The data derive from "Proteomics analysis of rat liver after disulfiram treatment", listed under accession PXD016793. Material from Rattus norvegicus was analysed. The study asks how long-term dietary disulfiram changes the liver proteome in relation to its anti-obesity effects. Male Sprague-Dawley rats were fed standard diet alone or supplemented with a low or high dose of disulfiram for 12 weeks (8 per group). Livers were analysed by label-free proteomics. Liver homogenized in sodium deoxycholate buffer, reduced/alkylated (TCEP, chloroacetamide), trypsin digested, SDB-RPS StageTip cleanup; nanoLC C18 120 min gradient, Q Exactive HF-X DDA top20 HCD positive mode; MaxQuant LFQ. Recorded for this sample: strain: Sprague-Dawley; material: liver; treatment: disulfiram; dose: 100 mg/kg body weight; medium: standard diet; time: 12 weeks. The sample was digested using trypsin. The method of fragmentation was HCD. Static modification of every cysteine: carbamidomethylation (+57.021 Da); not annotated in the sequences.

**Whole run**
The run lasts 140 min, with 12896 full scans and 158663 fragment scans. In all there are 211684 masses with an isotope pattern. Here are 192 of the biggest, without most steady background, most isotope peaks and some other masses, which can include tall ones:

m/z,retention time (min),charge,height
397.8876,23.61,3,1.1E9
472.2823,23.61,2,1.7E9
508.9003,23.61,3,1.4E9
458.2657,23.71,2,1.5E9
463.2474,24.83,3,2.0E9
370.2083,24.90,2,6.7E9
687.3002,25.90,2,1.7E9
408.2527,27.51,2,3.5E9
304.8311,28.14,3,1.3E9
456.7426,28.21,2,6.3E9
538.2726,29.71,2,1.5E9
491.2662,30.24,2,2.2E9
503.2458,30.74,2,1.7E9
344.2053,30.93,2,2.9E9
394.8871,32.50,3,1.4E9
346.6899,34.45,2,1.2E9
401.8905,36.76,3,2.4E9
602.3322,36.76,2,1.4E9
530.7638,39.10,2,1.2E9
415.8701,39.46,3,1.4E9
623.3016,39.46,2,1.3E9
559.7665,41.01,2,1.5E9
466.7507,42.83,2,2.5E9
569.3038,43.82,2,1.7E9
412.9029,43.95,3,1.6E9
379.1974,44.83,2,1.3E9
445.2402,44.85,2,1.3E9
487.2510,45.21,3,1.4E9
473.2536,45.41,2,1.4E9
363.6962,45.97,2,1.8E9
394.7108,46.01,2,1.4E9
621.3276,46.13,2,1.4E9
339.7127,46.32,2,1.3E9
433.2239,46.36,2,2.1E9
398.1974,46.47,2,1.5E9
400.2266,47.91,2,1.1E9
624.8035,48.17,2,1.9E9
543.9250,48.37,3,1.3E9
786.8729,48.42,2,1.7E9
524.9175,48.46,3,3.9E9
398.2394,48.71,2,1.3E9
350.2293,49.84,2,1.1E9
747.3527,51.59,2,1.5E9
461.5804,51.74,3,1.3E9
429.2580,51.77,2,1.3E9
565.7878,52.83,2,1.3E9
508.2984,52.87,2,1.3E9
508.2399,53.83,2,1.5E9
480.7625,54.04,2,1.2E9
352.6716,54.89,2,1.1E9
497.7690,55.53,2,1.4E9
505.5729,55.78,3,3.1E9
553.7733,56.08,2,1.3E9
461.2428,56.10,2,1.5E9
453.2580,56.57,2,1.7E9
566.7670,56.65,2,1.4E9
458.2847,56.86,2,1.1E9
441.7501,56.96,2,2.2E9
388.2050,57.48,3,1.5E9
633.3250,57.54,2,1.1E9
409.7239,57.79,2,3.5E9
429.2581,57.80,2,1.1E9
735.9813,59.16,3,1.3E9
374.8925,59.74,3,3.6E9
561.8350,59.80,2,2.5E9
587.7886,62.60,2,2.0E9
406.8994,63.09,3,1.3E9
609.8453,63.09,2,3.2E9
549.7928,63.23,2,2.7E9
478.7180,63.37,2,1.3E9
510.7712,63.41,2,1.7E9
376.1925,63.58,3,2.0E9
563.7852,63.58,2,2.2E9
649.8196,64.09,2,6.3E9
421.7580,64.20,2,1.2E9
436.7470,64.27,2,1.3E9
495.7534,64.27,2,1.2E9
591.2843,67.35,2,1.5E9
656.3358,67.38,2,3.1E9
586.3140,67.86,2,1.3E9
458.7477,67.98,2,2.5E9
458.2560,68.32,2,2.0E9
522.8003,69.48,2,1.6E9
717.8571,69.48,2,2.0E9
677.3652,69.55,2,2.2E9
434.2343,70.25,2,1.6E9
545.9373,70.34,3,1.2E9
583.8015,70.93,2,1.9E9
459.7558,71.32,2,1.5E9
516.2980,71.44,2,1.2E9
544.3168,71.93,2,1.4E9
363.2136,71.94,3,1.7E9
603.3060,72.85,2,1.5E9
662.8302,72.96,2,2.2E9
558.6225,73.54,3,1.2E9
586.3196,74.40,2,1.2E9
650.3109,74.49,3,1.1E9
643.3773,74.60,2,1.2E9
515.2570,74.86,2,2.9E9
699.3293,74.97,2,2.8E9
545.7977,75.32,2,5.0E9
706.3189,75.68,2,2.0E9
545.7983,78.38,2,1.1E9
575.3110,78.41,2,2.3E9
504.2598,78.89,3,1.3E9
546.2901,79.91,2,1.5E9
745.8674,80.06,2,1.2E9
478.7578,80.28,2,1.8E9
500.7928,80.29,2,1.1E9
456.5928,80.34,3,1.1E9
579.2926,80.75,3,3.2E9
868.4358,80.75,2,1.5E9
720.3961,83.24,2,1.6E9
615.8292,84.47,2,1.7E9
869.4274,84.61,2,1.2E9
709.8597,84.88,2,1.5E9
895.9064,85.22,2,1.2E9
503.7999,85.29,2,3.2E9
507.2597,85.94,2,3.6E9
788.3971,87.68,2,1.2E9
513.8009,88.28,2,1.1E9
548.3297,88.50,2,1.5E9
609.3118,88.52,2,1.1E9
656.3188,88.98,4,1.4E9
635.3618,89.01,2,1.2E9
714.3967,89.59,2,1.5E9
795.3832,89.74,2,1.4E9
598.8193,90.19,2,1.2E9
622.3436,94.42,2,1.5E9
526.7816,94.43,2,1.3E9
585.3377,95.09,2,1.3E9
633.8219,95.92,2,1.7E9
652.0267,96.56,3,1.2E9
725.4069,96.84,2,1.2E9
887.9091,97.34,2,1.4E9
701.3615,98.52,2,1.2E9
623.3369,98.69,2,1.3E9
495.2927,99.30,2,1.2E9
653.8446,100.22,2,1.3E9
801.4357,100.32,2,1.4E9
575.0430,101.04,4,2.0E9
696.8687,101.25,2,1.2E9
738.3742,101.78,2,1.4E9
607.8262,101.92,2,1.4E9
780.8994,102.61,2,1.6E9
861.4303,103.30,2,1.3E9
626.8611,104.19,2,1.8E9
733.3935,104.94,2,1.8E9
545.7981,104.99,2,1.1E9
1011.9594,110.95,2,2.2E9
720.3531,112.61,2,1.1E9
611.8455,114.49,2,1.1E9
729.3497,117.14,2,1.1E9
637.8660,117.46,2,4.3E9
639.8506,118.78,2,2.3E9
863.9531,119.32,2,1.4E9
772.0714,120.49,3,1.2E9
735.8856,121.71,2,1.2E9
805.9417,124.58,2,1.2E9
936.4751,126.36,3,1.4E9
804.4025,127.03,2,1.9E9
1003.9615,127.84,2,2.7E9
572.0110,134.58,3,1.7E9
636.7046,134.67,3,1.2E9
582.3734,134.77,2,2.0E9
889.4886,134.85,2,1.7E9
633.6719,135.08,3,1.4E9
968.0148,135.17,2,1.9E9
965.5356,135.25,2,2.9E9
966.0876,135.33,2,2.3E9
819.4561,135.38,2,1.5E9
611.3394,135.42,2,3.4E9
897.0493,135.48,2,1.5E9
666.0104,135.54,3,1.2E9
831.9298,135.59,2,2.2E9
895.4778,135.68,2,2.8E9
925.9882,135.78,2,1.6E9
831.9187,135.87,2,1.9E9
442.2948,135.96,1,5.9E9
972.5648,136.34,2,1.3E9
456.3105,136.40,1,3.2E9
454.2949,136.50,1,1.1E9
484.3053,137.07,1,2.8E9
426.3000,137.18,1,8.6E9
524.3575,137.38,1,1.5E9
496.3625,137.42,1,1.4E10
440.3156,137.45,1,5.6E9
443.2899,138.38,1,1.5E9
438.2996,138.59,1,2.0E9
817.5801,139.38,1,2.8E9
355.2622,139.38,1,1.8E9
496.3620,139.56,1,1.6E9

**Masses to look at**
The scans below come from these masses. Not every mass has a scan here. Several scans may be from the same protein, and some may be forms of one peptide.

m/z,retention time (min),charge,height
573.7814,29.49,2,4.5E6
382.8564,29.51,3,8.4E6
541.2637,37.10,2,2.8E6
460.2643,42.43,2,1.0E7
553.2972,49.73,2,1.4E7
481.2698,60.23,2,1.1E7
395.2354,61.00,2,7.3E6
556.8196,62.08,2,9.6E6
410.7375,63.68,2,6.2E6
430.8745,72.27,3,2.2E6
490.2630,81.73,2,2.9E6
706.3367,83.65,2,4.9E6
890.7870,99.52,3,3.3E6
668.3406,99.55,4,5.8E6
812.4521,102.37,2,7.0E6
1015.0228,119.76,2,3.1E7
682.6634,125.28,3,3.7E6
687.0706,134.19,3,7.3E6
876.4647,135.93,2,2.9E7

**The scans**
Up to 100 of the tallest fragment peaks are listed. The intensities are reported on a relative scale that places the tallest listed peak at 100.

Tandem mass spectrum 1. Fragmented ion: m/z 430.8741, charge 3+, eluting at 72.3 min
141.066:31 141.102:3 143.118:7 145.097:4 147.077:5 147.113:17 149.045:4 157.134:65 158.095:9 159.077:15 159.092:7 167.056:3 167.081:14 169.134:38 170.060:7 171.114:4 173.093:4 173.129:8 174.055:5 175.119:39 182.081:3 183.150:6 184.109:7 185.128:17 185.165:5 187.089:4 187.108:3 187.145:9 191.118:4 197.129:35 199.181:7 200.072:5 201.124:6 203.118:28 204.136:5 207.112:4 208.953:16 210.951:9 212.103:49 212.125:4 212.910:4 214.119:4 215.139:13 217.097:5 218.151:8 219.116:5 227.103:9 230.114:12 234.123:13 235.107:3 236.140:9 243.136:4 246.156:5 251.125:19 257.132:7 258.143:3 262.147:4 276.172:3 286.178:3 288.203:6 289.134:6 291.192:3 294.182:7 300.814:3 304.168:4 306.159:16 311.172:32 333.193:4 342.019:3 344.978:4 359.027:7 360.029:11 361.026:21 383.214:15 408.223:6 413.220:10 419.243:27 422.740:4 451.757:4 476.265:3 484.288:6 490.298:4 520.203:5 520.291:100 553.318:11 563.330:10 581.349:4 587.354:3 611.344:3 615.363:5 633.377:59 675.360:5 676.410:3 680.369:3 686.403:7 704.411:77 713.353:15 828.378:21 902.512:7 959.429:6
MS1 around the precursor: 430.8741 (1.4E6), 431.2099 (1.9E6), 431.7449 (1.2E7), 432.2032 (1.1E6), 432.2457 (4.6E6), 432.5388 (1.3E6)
Peak assignments: y1 (175.119); y2 (246.156); y3 (383.214); y5 (553.318); y6 (713.353); y7 (828.378); b2 (185.128); y1-NH3 (158.095); a2 (157.134)
Call: AIFMDCGIHAR
How sure: 0.99
From: Mast cell carboxypeptidase A (Cpa3, P21961)
Looks chimeric with: GTALTLMR/2 at m/z 431.74, with b2 (159.077); b3 (230.114); y2 (306.159); y3 (419.243); y4 (520.291); y5 (633.377); y6 (704.411)

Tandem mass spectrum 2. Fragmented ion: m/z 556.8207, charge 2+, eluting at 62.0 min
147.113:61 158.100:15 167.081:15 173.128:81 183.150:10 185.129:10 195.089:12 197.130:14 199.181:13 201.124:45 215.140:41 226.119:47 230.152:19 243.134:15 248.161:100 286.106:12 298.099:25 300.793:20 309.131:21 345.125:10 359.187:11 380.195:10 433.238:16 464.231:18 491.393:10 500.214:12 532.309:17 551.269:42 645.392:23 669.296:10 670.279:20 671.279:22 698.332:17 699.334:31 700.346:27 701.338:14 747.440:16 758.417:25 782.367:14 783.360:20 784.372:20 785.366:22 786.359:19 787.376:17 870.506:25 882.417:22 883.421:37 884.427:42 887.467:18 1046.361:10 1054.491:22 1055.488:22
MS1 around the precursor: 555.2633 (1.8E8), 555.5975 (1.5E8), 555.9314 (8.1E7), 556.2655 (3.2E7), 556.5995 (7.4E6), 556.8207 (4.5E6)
Peak assignments: y1 (147.113); y4 (433.238); y5 (532.309); y6 (645.392); y8 (870.506); b2 (243.134); a2 (215.140)
Call: LEPQIVTANK
How sure: 0.99
From: Perilipin (Plin3, A0A8I6A147)
Looks chimeric with: ISLCHGNPSFSSETK/3 at m/z 555.26, with b2 (201.124); y2 (248.161); y4 (464.231); y5 (551.269); y6 (698.332); b7 (782.367); y7 (785.366); y8 (882.417)

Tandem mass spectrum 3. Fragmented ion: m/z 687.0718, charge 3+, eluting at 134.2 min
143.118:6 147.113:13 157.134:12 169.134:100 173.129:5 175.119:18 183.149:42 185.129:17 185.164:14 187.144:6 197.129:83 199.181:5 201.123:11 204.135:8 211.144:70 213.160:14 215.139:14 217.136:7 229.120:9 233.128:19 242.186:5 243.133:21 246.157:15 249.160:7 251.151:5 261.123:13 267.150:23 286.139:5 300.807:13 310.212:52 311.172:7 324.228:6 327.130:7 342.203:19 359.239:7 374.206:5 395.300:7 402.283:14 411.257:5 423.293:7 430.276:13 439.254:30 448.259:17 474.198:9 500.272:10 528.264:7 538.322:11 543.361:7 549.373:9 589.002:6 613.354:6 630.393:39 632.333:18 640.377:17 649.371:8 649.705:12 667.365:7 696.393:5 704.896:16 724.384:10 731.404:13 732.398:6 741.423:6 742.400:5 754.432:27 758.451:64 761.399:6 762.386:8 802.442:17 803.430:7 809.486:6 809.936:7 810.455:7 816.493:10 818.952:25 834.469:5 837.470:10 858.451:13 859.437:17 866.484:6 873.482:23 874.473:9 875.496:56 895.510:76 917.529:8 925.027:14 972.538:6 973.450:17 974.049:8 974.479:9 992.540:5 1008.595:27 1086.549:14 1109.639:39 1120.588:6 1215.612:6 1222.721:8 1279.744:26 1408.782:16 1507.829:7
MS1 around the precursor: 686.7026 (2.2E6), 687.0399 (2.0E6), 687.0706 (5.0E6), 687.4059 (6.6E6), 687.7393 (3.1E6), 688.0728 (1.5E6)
Peak assignments: y1 (175.119); y2 (246.157); y3 (359.239); y4 (430.276); y5 (543.361); y6 (630.393); y7 (758.451); y8 (895.510); y8++ (448.259); y9 (1008.595); y10 (1109.639); y11 (1222.721); y12 (1279.744); y12++ (640.377); y13 (1408.782); y13++ (704.896); y14++ (754.432); y15++ (818.952); y16++ (875.496); y17++ (925.027); y18+++ (649.371); b2 (211.144); b3 (310.212); b4 (423.293); b8 (837.470); y7-NH3 (741.423); y8-H2O++ (439.254); y16-H2O++ (866.484); a2 (183.149); a4 (395.300); int. LA-CO (157.134); int. PV-CO (169.134); int. SL-CO (173.129); int. LA (185.129); int. VL-CO (185.164); int. LT-CO (187.144); int. PV (197.129); int. SL (201.123); int. VL (213.160); int. LT (215.139); int. EV (229.120); int. LE (243.133); int. LH (251.151); int. VEG (286.139); int. VLE (342.203); int. PVLEV (538.322); int. PVLEVE (667.365); y18+++ isotope (649.705)
Call: IPVLEVEGLTLHQSLAIAR
How sure: 0.99
From: Hematopoietic prostaglandin D synthase (Hpgds, O35543)

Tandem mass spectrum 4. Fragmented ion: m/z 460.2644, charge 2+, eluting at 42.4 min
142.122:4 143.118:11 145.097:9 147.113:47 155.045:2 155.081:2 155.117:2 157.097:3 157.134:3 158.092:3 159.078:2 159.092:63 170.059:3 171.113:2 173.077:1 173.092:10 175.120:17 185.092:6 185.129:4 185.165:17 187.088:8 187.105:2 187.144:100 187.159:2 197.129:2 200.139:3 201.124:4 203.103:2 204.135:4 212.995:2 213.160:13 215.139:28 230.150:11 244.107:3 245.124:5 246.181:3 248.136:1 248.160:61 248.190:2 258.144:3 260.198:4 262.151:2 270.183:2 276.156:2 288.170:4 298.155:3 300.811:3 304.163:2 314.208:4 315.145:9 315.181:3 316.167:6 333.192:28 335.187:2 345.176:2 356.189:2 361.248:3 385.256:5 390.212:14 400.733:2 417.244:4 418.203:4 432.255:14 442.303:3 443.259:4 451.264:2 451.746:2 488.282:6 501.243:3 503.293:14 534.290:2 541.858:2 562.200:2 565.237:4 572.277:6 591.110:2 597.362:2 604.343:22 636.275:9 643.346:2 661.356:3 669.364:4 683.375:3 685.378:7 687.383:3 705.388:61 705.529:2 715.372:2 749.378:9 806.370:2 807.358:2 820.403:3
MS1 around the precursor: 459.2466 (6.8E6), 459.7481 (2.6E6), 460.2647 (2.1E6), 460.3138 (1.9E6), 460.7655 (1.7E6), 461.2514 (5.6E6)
Peak assignments: y1 (175.120); y2 (262.151); y4 (432.255); y5 (503.293); y6 (604.343); y7 (705.388); b2 (215.139); y1-NH3 (158.092); y2-NH3 (245.124); y7-H2O (687.383); y8-H2O++ (400.733); b2-H2O (197.129); a2 (187.144); p-NH3++ (451.746); int. AVS (258.144); int. TTAA (345.176)
Call: TLTTAAVSR
How sure: 0.98
From: Perilipin (Plin3, A0A8I6A147)
Looks chimeric with: TALAM[+15.9949]GADR/2 at m/z 461.23, with b2 (173.092); y4 (418.203); y5 (565.237); y6 (636.275); y8 (820.403)

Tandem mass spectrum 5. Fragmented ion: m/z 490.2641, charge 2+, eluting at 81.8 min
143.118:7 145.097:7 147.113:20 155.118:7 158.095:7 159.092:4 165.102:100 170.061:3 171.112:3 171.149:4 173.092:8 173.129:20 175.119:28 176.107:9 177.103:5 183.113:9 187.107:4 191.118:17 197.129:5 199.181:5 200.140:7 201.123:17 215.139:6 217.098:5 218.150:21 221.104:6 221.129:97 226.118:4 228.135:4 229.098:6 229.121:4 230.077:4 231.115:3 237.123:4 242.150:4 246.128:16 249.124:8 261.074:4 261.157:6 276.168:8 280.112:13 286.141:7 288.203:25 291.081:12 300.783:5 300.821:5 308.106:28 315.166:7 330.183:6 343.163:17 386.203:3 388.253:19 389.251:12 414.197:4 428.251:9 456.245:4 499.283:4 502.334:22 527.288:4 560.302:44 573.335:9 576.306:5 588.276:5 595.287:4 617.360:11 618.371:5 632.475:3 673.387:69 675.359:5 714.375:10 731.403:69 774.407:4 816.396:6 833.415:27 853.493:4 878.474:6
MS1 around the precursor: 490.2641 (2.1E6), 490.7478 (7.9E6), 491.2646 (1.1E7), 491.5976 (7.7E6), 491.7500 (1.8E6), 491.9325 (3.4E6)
Peak assignments: y1 (175.119); y2 (276.168); y3 (389.251); y4 (502.334); y5 (617.360); y6 (731.403); y7 (878.474); b2 (249.124); y1-NH3 (158.095); y6-NH3 (714.375); b2-H2O (231.115); a2 (221.129); int. NDL (343.163); int. NDLL (456.245)
Call: TFNDLLTR
How sure: 0.99
From: Hematopoietic prostaglandin D synthase (Hpgds, O35543)

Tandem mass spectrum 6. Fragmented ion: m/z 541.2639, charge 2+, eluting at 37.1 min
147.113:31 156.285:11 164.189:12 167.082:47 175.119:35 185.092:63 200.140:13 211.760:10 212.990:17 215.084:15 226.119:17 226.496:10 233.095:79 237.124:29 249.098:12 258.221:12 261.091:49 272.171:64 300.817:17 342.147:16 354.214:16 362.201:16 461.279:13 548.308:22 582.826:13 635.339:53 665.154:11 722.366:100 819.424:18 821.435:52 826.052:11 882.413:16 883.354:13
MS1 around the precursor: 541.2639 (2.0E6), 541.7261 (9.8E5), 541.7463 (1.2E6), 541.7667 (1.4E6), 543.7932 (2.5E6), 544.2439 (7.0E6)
Peak assignments: y1 (147.113); y4 (362.201); y5 (461.279); y6 (548.308); y7 (635.339); y8 (722.366); y9 (821.435); b2 (261.091); y2-H2O (200.140); b3-H2O (342.147); a2 (233.095)
Call: EMVSSSVSGAK
How sure: 0.99
From: Perilipin (Plin3, A0A8I6A147)

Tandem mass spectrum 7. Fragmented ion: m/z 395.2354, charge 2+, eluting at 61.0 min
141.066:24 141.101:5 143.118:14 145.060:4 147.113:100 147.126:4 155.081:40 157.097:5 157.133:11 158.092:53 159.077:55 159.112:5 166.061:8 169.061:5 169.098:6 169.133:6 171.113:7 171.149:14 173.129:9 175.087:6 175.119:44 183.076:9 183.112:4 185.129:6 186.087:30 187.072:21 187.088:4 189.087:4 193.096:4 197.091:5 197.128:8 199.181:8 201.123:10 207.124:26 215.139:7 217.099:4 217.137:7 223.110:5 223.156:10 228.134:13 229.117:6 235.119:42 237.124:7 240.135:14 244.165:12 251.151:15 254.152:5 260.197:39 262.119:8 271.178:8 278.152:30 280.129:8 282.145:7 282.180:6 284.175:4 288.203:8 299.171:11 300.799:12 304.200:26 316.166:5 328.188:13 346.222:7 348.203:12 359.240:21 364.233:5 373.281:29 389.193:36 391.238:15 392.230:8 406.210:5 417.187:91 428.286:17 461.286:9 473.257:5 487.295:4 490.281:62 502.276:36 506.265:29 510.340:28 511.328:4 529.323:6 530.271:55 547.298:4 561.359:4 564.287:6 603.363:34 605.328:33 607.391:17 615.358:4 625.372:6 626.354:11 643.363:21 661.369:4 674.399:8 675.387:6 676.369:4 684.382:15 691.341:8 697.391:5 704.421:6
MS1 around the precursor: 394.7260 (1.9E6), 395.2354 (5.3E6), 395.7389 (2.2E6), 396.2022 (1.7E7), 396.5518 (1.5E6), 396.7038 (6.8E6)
Peak assignments: y1 (147.113); y2 (260.197); y3 (373.281); y4 (510.340); y5 (607.391); y5++ (304.200); b2 (183.076); b3 (280.129); b4 (417.187); b5 (530.271); b3-H2O (262.119); a2 (155.081); a4 (389.193); a5 (502.276); int. PHL (348.203); int. HLL (364.233); int. PHLL (461.286)
Call: [-17.0265]-QAPHLLK
How sure: 0.99
From: Hematopoietic prostaglandin D synthase (Hpgds, O35543)
Looks chimeric with: DAVDLMK/2 at m/z 396.20, with b2 (187.072); y2 (278.152); y3 (391.238); y4 (506.265); y5 (605.328); y6 (676.369)

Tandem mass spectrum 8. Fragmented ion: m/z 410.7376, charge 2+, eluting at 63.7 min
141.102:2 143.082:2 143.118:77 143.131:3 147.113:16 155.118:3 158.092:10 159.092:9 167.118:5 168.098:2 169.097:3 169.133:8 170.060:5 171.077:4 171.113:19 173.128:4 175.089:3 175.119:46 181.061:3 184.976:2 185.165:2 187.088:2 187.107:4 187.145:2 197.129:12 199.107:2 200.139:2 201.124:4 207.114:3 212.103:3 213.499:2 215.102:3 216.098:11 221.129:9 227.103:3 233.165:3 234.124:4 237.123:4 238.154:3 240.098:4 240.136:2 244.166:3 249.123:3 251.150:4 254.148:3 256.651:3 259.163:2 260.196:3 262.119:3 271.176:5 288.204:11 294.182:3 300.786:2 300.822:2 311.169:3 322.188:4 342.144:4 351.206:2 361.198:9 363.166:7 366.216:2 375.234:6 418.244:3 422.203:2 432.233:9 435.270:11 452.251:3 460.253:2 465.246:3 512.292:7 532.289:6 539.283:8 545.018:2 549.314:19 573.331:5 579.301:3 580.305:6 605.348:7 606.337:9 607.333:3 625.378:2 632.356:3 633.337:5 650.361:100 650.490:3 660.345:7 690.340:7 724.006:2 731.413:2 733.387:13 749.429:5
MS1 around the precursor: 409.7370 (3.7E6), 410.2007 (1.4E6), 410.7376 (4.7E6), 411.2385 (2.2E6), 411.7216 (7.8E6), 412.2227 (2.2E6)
Peak assignments: y1 (175.119); y2 (288.204); y3 (435.270); y4 (549.314); y5 (650.361); y6 (749.429); b2 (171.113); y1-NH3 (158.092); y2-NH3 (271.176); y3-NH3 (418.244); y4-NH3 (532.289); y5-H2O (632.356); y5-NH3 (633.337); y6-H2O (731.413); y6-H2O++ (366.216); b3-H2O (254.148); a2 (143.118); a3 (244.166); int. VT-CO (173.128); int. VT (201.124); int. TN (216.098); int. NF-CO (234.124); int. NF (262.119); int. TNF (363.166)
Call: AVTNFIR
How sure: 0.99
From: Mast cell carboxypeptidase A (Cpa3, P21961)

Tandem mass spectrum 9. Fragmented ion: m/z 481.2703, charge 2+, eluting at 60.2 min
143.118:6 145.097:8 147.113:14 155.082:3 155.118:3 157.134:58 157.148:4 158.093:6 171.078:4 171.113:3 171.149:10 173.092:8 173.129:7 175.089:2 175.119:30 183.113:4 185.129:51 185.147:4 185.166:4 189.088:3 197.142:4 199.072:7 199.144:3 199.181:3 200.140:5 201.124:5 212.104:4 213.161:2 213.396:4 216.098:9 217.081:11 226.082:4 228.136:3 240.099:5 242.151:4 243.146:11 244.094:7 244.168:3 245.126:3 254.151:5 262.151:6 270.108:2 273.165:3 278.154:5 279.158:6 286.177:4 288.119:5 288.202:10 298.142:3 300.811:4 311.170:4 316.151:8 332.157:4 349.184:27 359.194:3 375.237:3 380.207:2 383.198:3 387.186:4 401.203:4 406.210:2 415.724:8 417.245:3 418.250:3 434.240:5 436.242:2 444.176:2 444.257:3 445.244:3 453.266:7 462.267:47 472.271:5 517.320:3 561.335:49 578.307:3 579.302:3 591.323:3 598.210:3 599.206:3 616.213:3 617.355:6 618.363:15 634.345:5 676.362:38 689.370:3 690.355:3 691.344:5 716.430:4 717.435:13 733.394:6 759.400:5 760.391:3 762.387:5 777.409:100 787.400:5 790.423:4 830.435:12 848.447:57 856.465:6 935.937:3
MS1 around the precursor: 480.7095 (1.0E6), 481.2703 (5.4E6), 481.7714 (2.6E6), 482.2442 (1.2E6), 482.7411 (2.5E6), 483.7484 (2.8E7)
Peak assignments: y1 (175.119); y2 (262.151); y3 (349.184); y4 (462.267); y5 (561.335); y6 (676.362); y7 (777.409); y8 (848.447); b2 (185.129); b3 (286.177); b4 (401.203); y1-NH3 (158.093); y2-NH3 (245.126); y3-NH3 (332.157); y4-H2O (444.257); y4-NH3 (445.244); y7-H2O (759.400); y7-NH3 (760.391); y7-H2O++ (380.207); y8-H2O (830.435); y8-H2O++ (415.724); a2 (157.134); int. AT-CO (145.097); int. AT-H2O (155.082); int. AT (173.092); int. LS-CO (173.129); int. LS-H2O (183.113); int. VL-CO (185.166); int. TD-CO (189.088); int. TD-H2O (199.072); int. LS (201.124); int. VL (213.161); int. TD (217.081); int. ATD-H2O (270.108); int. ATD (288.119); int. TDV-H2O (298.142); int. TDV (316.151); int. ATDV (387.186)
Call: IATDVLSSR
How sure: 0.99
From: Mast cell carboxypeptidase A (Cpa3, P21961)

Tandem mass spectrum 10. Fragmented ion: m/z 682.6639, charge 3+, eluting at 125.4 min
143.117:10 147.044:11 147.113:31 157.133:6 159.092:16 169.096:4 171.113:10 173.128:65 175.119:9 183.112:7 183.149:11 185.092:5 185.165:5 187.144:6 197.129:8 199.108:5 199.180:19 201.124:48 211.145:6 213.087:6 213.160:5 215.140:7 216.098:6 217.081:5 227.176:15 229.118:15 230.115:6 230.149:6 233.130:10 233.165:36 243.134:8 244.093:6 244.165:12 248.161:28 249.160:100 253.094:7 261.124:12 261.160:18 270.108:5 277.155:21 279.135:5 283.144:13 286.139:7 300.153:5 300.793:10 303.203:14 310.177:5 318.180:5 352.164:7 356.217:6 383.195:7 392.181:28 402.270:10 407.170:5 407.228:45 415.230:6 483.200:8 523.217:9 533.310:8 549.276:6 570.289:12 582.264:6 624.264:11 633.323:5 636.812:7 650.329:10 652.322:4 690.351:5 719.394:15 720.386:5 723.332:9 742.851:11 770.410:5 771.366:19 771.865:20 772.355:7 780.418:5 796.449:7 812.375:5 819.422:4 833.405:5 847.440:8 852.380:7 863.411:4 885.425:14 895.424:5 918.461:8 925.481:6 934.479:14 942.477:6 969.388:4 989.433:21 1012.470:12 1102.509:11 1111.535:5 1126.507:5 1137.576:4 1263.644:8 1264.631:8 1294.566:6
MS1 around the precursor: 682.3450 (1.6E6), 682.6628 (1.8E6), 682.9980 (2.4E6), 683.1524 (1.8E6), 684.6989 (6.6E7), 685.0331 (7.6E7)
Peak assignments: no assignments
Call: not identified

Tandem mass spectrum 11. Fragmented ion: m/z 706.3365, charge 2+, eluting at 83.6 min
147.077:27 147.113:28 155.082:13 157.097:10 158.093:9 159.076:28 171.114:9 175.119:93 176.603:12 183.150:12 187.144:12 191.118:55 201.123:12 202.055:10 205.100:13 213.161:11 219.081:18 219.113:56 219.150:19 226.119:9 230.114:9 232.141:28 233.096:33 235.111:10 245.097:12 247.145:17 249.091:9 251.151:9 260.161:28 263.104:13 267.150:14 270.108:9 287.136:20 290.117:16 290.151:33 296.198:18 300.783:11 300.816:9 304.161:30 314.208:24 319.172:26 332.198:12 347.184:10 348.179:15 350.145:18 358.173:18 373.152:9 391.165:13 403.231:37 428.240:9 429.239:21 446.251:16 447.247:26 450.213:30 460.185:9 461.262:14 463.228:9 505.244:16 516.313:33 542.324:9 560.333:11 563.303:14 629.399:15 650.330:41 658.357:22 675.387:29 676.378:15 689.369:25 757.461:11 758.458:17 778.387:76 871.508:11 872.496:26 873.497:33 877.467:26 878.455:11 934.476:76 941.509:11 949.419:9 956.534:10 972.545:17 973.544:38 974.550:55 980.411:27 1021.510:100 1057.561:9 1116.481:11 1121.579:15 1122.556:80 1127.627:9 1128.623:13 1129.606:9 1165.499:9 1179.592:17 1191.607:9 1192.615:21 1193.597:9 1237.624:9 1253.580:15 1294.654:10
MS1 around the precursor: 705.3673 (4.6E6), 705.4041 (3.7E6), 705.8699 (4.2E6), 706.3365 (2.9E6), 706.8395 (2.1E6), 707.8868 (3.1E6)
Peak assignments: y1 (175.119); y3 (319.172); y4 (450.213); y5 (563.303); y6 (650.330); y7 (778.387); y9 (934.476); y10 (1021.510); y11 (1122.556); b2 (159.076); b3 (290.117); b4 (391.165); y1-NH3 (158.093); b4-H2O (373.152); b5-H2O (460.185)
Call: SAMTSGVQSIMGSR
How sure: 0.99
From: Perilipin (Plin3, A0A8I6A147)
Looks chimeric with: AFAM[+15.9949]TNQILVER/2 at m/z 704.87, with b2 (219.113); b3 (290.151); y2 (304.161); y3 (403.231); y4 (516.313); y5 (629.399); y6 (757.461); y8 (972.545)

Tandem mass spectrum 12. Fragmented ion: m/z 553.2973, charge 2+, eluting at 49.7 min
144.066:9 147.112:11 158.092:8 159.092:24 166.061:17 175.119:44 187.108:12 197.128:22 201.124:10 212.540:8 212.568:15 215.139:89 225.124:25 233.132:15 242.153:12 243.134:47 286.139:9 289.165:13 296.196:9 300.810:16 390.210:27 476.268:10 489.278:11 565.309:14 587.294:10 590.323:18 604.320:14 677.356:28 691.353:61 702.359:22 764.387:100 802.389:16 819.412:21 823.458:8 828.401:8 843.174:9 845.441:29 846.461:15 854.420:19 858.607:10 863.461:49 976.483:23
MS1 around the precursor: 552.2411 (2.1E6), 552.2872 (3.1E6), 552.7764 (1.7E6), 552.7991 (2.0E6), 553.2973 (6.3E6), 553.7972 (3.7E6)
Peak assignments: y1 (175.119); y4 (390.210); y5 (489.278); y6 (590.323); y7 (677.356); y8 (764.387); y9 (863.461); b2 (243.134); y1-NH3 (158.092); y9-H2O (845.441); b2-H2O (225.124); a2 (215.139); int. VS (187.108); int. TV (201.124)
Call: ELVSSTVSGAR
How sure: 0.99
From: Perilipin (Plin3, A0A8I6A147)

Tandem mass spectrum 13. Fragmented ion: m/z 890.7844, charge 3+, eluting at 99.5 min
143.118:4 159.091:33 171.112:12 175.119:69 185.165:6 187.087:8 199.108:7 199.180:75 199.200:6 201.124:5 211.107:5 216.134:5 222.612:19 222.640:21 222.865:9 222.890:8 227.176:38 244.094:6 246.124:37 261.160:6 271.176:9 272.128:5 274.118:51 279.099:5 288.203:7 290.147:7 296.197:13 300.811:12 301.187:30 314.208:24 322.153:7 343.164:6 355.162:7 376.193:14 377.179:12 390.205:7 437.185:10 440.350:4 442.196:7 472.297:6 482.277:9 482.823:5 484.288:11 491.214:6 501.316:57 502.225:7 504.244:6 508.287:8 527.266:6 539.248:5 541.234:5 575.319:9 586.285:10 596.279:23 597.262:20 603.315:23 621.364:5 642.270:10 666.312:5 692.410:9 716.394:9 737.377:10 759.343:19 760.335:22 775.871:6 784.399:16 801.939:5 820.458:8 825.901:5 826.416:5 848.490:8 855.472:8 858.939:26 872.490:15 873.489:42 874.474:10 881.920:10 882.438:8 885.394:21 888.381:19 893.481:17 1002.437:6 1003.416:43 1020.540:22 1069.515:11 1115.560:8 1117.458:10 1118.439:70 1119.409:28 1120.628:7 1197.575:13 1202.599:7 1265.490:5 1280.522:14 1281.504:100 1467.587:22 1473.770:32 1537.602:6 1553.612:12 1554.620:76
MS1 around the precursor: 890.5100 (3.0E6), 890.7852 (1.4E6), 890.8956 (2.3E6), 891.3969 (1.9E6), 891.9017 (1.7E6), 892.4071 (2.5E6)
Peak assignments: y1 (175.119); y4 (508.287); y5 (621.364); y6 (692.410); y7 (820.458); y9 (1020.540); y13 (1473.770); y13++ (737.377); y16++ (893.481); b2 (199.108); b4 (442.196); b6 (642.270); b8 (885.394); b11 (1197.575); b15++ (825.901); y8-H2O (873.489); y8-NH3 (874.474); b7-NH3++ (377.179); b16-NH3++ (881.920); a2 (171.112); int. PEQ (355.162)
Call: TPQDAEKDPSKPEQVEAQALSVFR
How sure: 0.90
From: Perilipin (Plin3, A0A8I6A147)

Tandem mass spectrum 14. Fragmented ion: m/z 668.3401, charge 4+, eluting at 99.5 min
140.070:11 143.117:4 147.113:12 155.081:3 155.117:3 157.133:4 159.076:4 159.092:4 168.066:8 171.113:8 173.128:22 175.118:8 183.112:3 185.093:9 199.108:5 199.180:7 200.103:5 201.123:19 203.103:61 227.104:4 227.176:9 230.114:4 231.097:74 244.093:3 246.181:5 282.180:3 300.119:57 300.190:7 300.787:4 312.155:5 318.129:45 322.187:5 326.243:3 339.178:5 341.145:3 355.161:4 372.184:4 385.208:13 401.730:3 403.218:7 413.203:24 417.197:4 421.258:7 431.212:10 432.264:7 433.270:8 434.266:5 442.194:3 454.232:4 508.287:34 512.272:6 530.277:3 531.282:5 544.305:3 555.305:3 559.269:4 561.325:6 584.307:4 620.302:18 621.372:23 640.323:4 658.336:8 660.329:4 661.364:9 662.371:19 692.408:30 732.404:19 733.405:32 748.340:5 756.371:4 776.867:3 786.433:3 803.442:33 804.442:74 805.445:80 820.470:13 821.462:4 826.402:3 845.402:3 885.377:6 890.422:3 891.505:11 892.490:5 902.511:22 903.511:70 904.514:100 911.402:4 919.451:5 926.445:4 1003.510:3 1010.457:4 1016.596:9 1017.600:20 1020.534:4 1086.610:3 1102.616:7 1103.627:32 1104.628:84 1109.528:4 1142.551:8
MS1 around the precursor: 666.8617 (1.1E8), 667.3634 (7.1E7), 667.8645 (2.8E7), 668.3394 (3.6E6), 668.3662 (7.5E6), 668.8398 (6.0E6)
Same neutral mass as scan 13, at another charge and at about the same time. Recurring here: that scan's b2, b4, y1, y4, y5, y6 and y7.
Peak assignments: y1 (175.118); y2 (322.187); y3 (421.258); y4 (508.287); y5 (621.372); y6 (692.408); y7 (820.470); y8 (891.505); b2 (199.108); b4 (442.194); b16++ (890.422); y7-NH3 (803.442); y7-H2O++ (401.730); y9-NH3 (1003.510); a2 (171.113)
Call: TPQDAEKDPSKPEQVEAQALSVFR
How sure: 0.90
From: Perilipin (Plin3, A0A8I6A147)
Looks chimeric with: TESIVAATQWVK/2 at m/z 666.86, with y1 (147.113); b2 (231.097); y2 (246.181); b3 (318.129); b4 (431.212); y5 (661.364); y6 (732.404); y8 (902.511)

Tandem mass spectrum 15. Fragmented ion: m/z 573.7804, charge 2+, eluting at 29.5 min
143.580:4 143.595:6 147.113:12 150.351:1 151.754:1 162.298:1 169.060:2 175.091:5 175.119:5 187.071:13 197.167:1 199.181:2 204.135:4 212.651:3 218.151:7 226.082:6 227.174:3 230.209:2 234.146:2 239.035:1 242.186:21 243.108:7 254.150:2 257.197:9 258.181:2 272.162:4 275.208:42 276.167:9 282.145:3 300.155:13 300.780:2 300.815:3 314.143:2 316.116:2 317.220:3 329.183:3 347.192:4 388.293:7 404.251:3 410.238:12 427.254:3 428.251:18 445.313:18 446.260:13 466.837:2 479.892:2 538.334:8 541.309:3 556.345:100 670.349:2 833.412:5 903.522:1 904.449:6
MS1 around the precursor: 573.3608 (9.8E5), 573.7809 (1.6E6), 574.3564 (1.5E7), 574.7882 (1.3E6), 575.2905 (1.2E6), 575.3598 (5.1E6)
Peak assignments: y1 (147.113); y2 (204.135); y3 (317.220); y4 (404.251); y5 (541.309); y6 (670.349); y7 (833.412); y8 (904.449); b2 (243.108); b3 (314.143); b2-NH3 (226.082)
Call: NQAYEHSLGK
How sure: 0.90
From: Perilipin (Plin3, A0A8I6A147)

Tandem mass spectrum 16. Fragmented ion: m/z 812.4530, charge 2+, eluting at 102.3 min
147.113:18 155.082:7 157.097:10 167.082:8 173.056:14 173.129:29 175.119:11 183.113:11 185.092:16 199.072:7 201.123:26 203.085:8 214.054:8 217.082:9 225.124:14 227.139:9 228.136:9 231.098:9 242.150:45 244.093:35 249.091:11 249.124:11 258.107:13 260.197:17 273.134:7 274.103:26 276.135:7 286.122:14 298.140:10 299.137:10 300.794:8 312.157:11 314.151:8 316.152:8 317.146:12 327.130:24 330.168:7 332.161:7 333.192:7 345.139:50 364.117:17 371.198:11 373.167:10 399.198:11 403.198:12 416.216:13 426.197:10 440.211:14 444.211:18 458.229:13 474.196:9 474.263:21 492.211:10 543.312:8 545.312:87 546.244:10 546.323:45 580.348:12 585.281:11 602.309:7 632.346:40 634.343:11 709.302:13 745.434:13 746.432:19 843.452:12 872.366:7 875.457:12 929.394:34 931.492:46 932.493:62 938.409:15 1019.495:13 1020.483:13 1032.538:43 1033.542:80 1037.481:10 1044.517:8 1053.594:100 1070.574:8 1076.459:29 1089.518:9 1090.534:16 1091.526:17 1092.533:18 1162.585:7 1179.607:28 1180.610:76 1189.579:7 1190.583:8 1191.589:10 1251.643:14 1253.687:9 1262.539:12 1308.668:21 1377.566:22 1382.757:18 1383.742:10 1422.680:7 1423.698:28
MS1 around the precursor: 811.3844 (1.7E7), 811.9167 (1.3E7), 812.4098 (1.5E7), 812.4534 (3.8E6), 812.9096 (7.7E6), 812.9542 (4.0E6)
Peak assignments: y1 (147.113); y4 (474.263); y5 (602.309); y7 (843.452); y9 (1053.594); y11 (1253.687); y12 (1382.757); b2 (242.150); b3 (371.198); b4 (458.229); y5-NH3 (585.281); b2-NH3 (225.124); b4-H2O (440.211)
Call: LQESLPILQQPTEK
How sure: 0.99
From: Perilipin (Plin3, A0A8I6A147)
Looks chimeric with: TM[+15.9949]DWFGYYGGPCR/2 at m/z 813.33, with y1 (175.119); b2 (249.091); b3 (364.117); y5 (546.244); y8 (929.394); y9 (1076.459); y10 (1262.539); y11 (1377.566)

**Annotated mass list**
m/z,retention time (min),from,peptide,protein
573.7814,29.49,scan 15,NQAYEHSLGK,Plin3
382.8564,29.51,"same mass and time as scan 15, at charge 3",NQAYEHSLGK,Plin3
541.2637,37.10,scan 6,EMVSSSVSGAK,Plin3
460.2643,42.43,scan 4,TLTTAAVSR,Plin3
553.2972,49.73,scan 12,ELVSSTVSGAR,Plin3
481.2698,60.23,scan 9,IATDVLSSR,Cpa3
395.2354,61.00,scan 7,[-17.0265]-QAPHLLK,Hpgds
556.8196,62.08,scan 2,LEPQIVTANK,Plin3
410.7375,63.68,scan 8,AVTNFIR,Cpa3
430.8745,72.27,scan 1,AIFMDCGIHAR,Cpa3
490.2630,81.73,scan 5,TFNDLLTR,Hpgds
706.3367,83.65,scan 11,SAMTSGVQSIMGSR,Plin3
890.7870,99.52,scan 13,TPQDAEKDPSKPEQVEAQALSVFR,Plin3
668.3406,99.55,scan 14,TPQDAEKDPSKPEQVEAQALSVFR,Plin3
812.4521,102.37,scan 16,LQESLPILQQPTEK,Plin3
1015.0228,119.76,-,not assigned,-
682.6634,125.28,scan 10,not assigned,-
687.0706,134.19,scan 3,IPVLEVEGLTLHQSLAIAR,Hpgds
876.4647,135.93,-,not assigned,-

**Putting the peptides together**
- Scans 1, 8 and 9: 3 peptides of Mast cell carboxypeptidase A (Cpa3, P21961). These scans cover residues 163-173, 280-286 and 328-336 of its 412 residues.
- Scans 2, 4, 6, 11, 12, 13, 14, 15 and 16: 8 peptides of Perilipin (Plin3, A0A8I6A147). These scans cover residues 75-83, 91-100, 109-122, 129-150, 177-190, 258-267 and 318-341 of its 443 residues.
- Scans 3, 5 and 7: 3 peptides of Hematopoietic prostaglandin D synthase (Hpgds, O35543). These scans cover residues 51-69 and 115-129 of its 199 residues.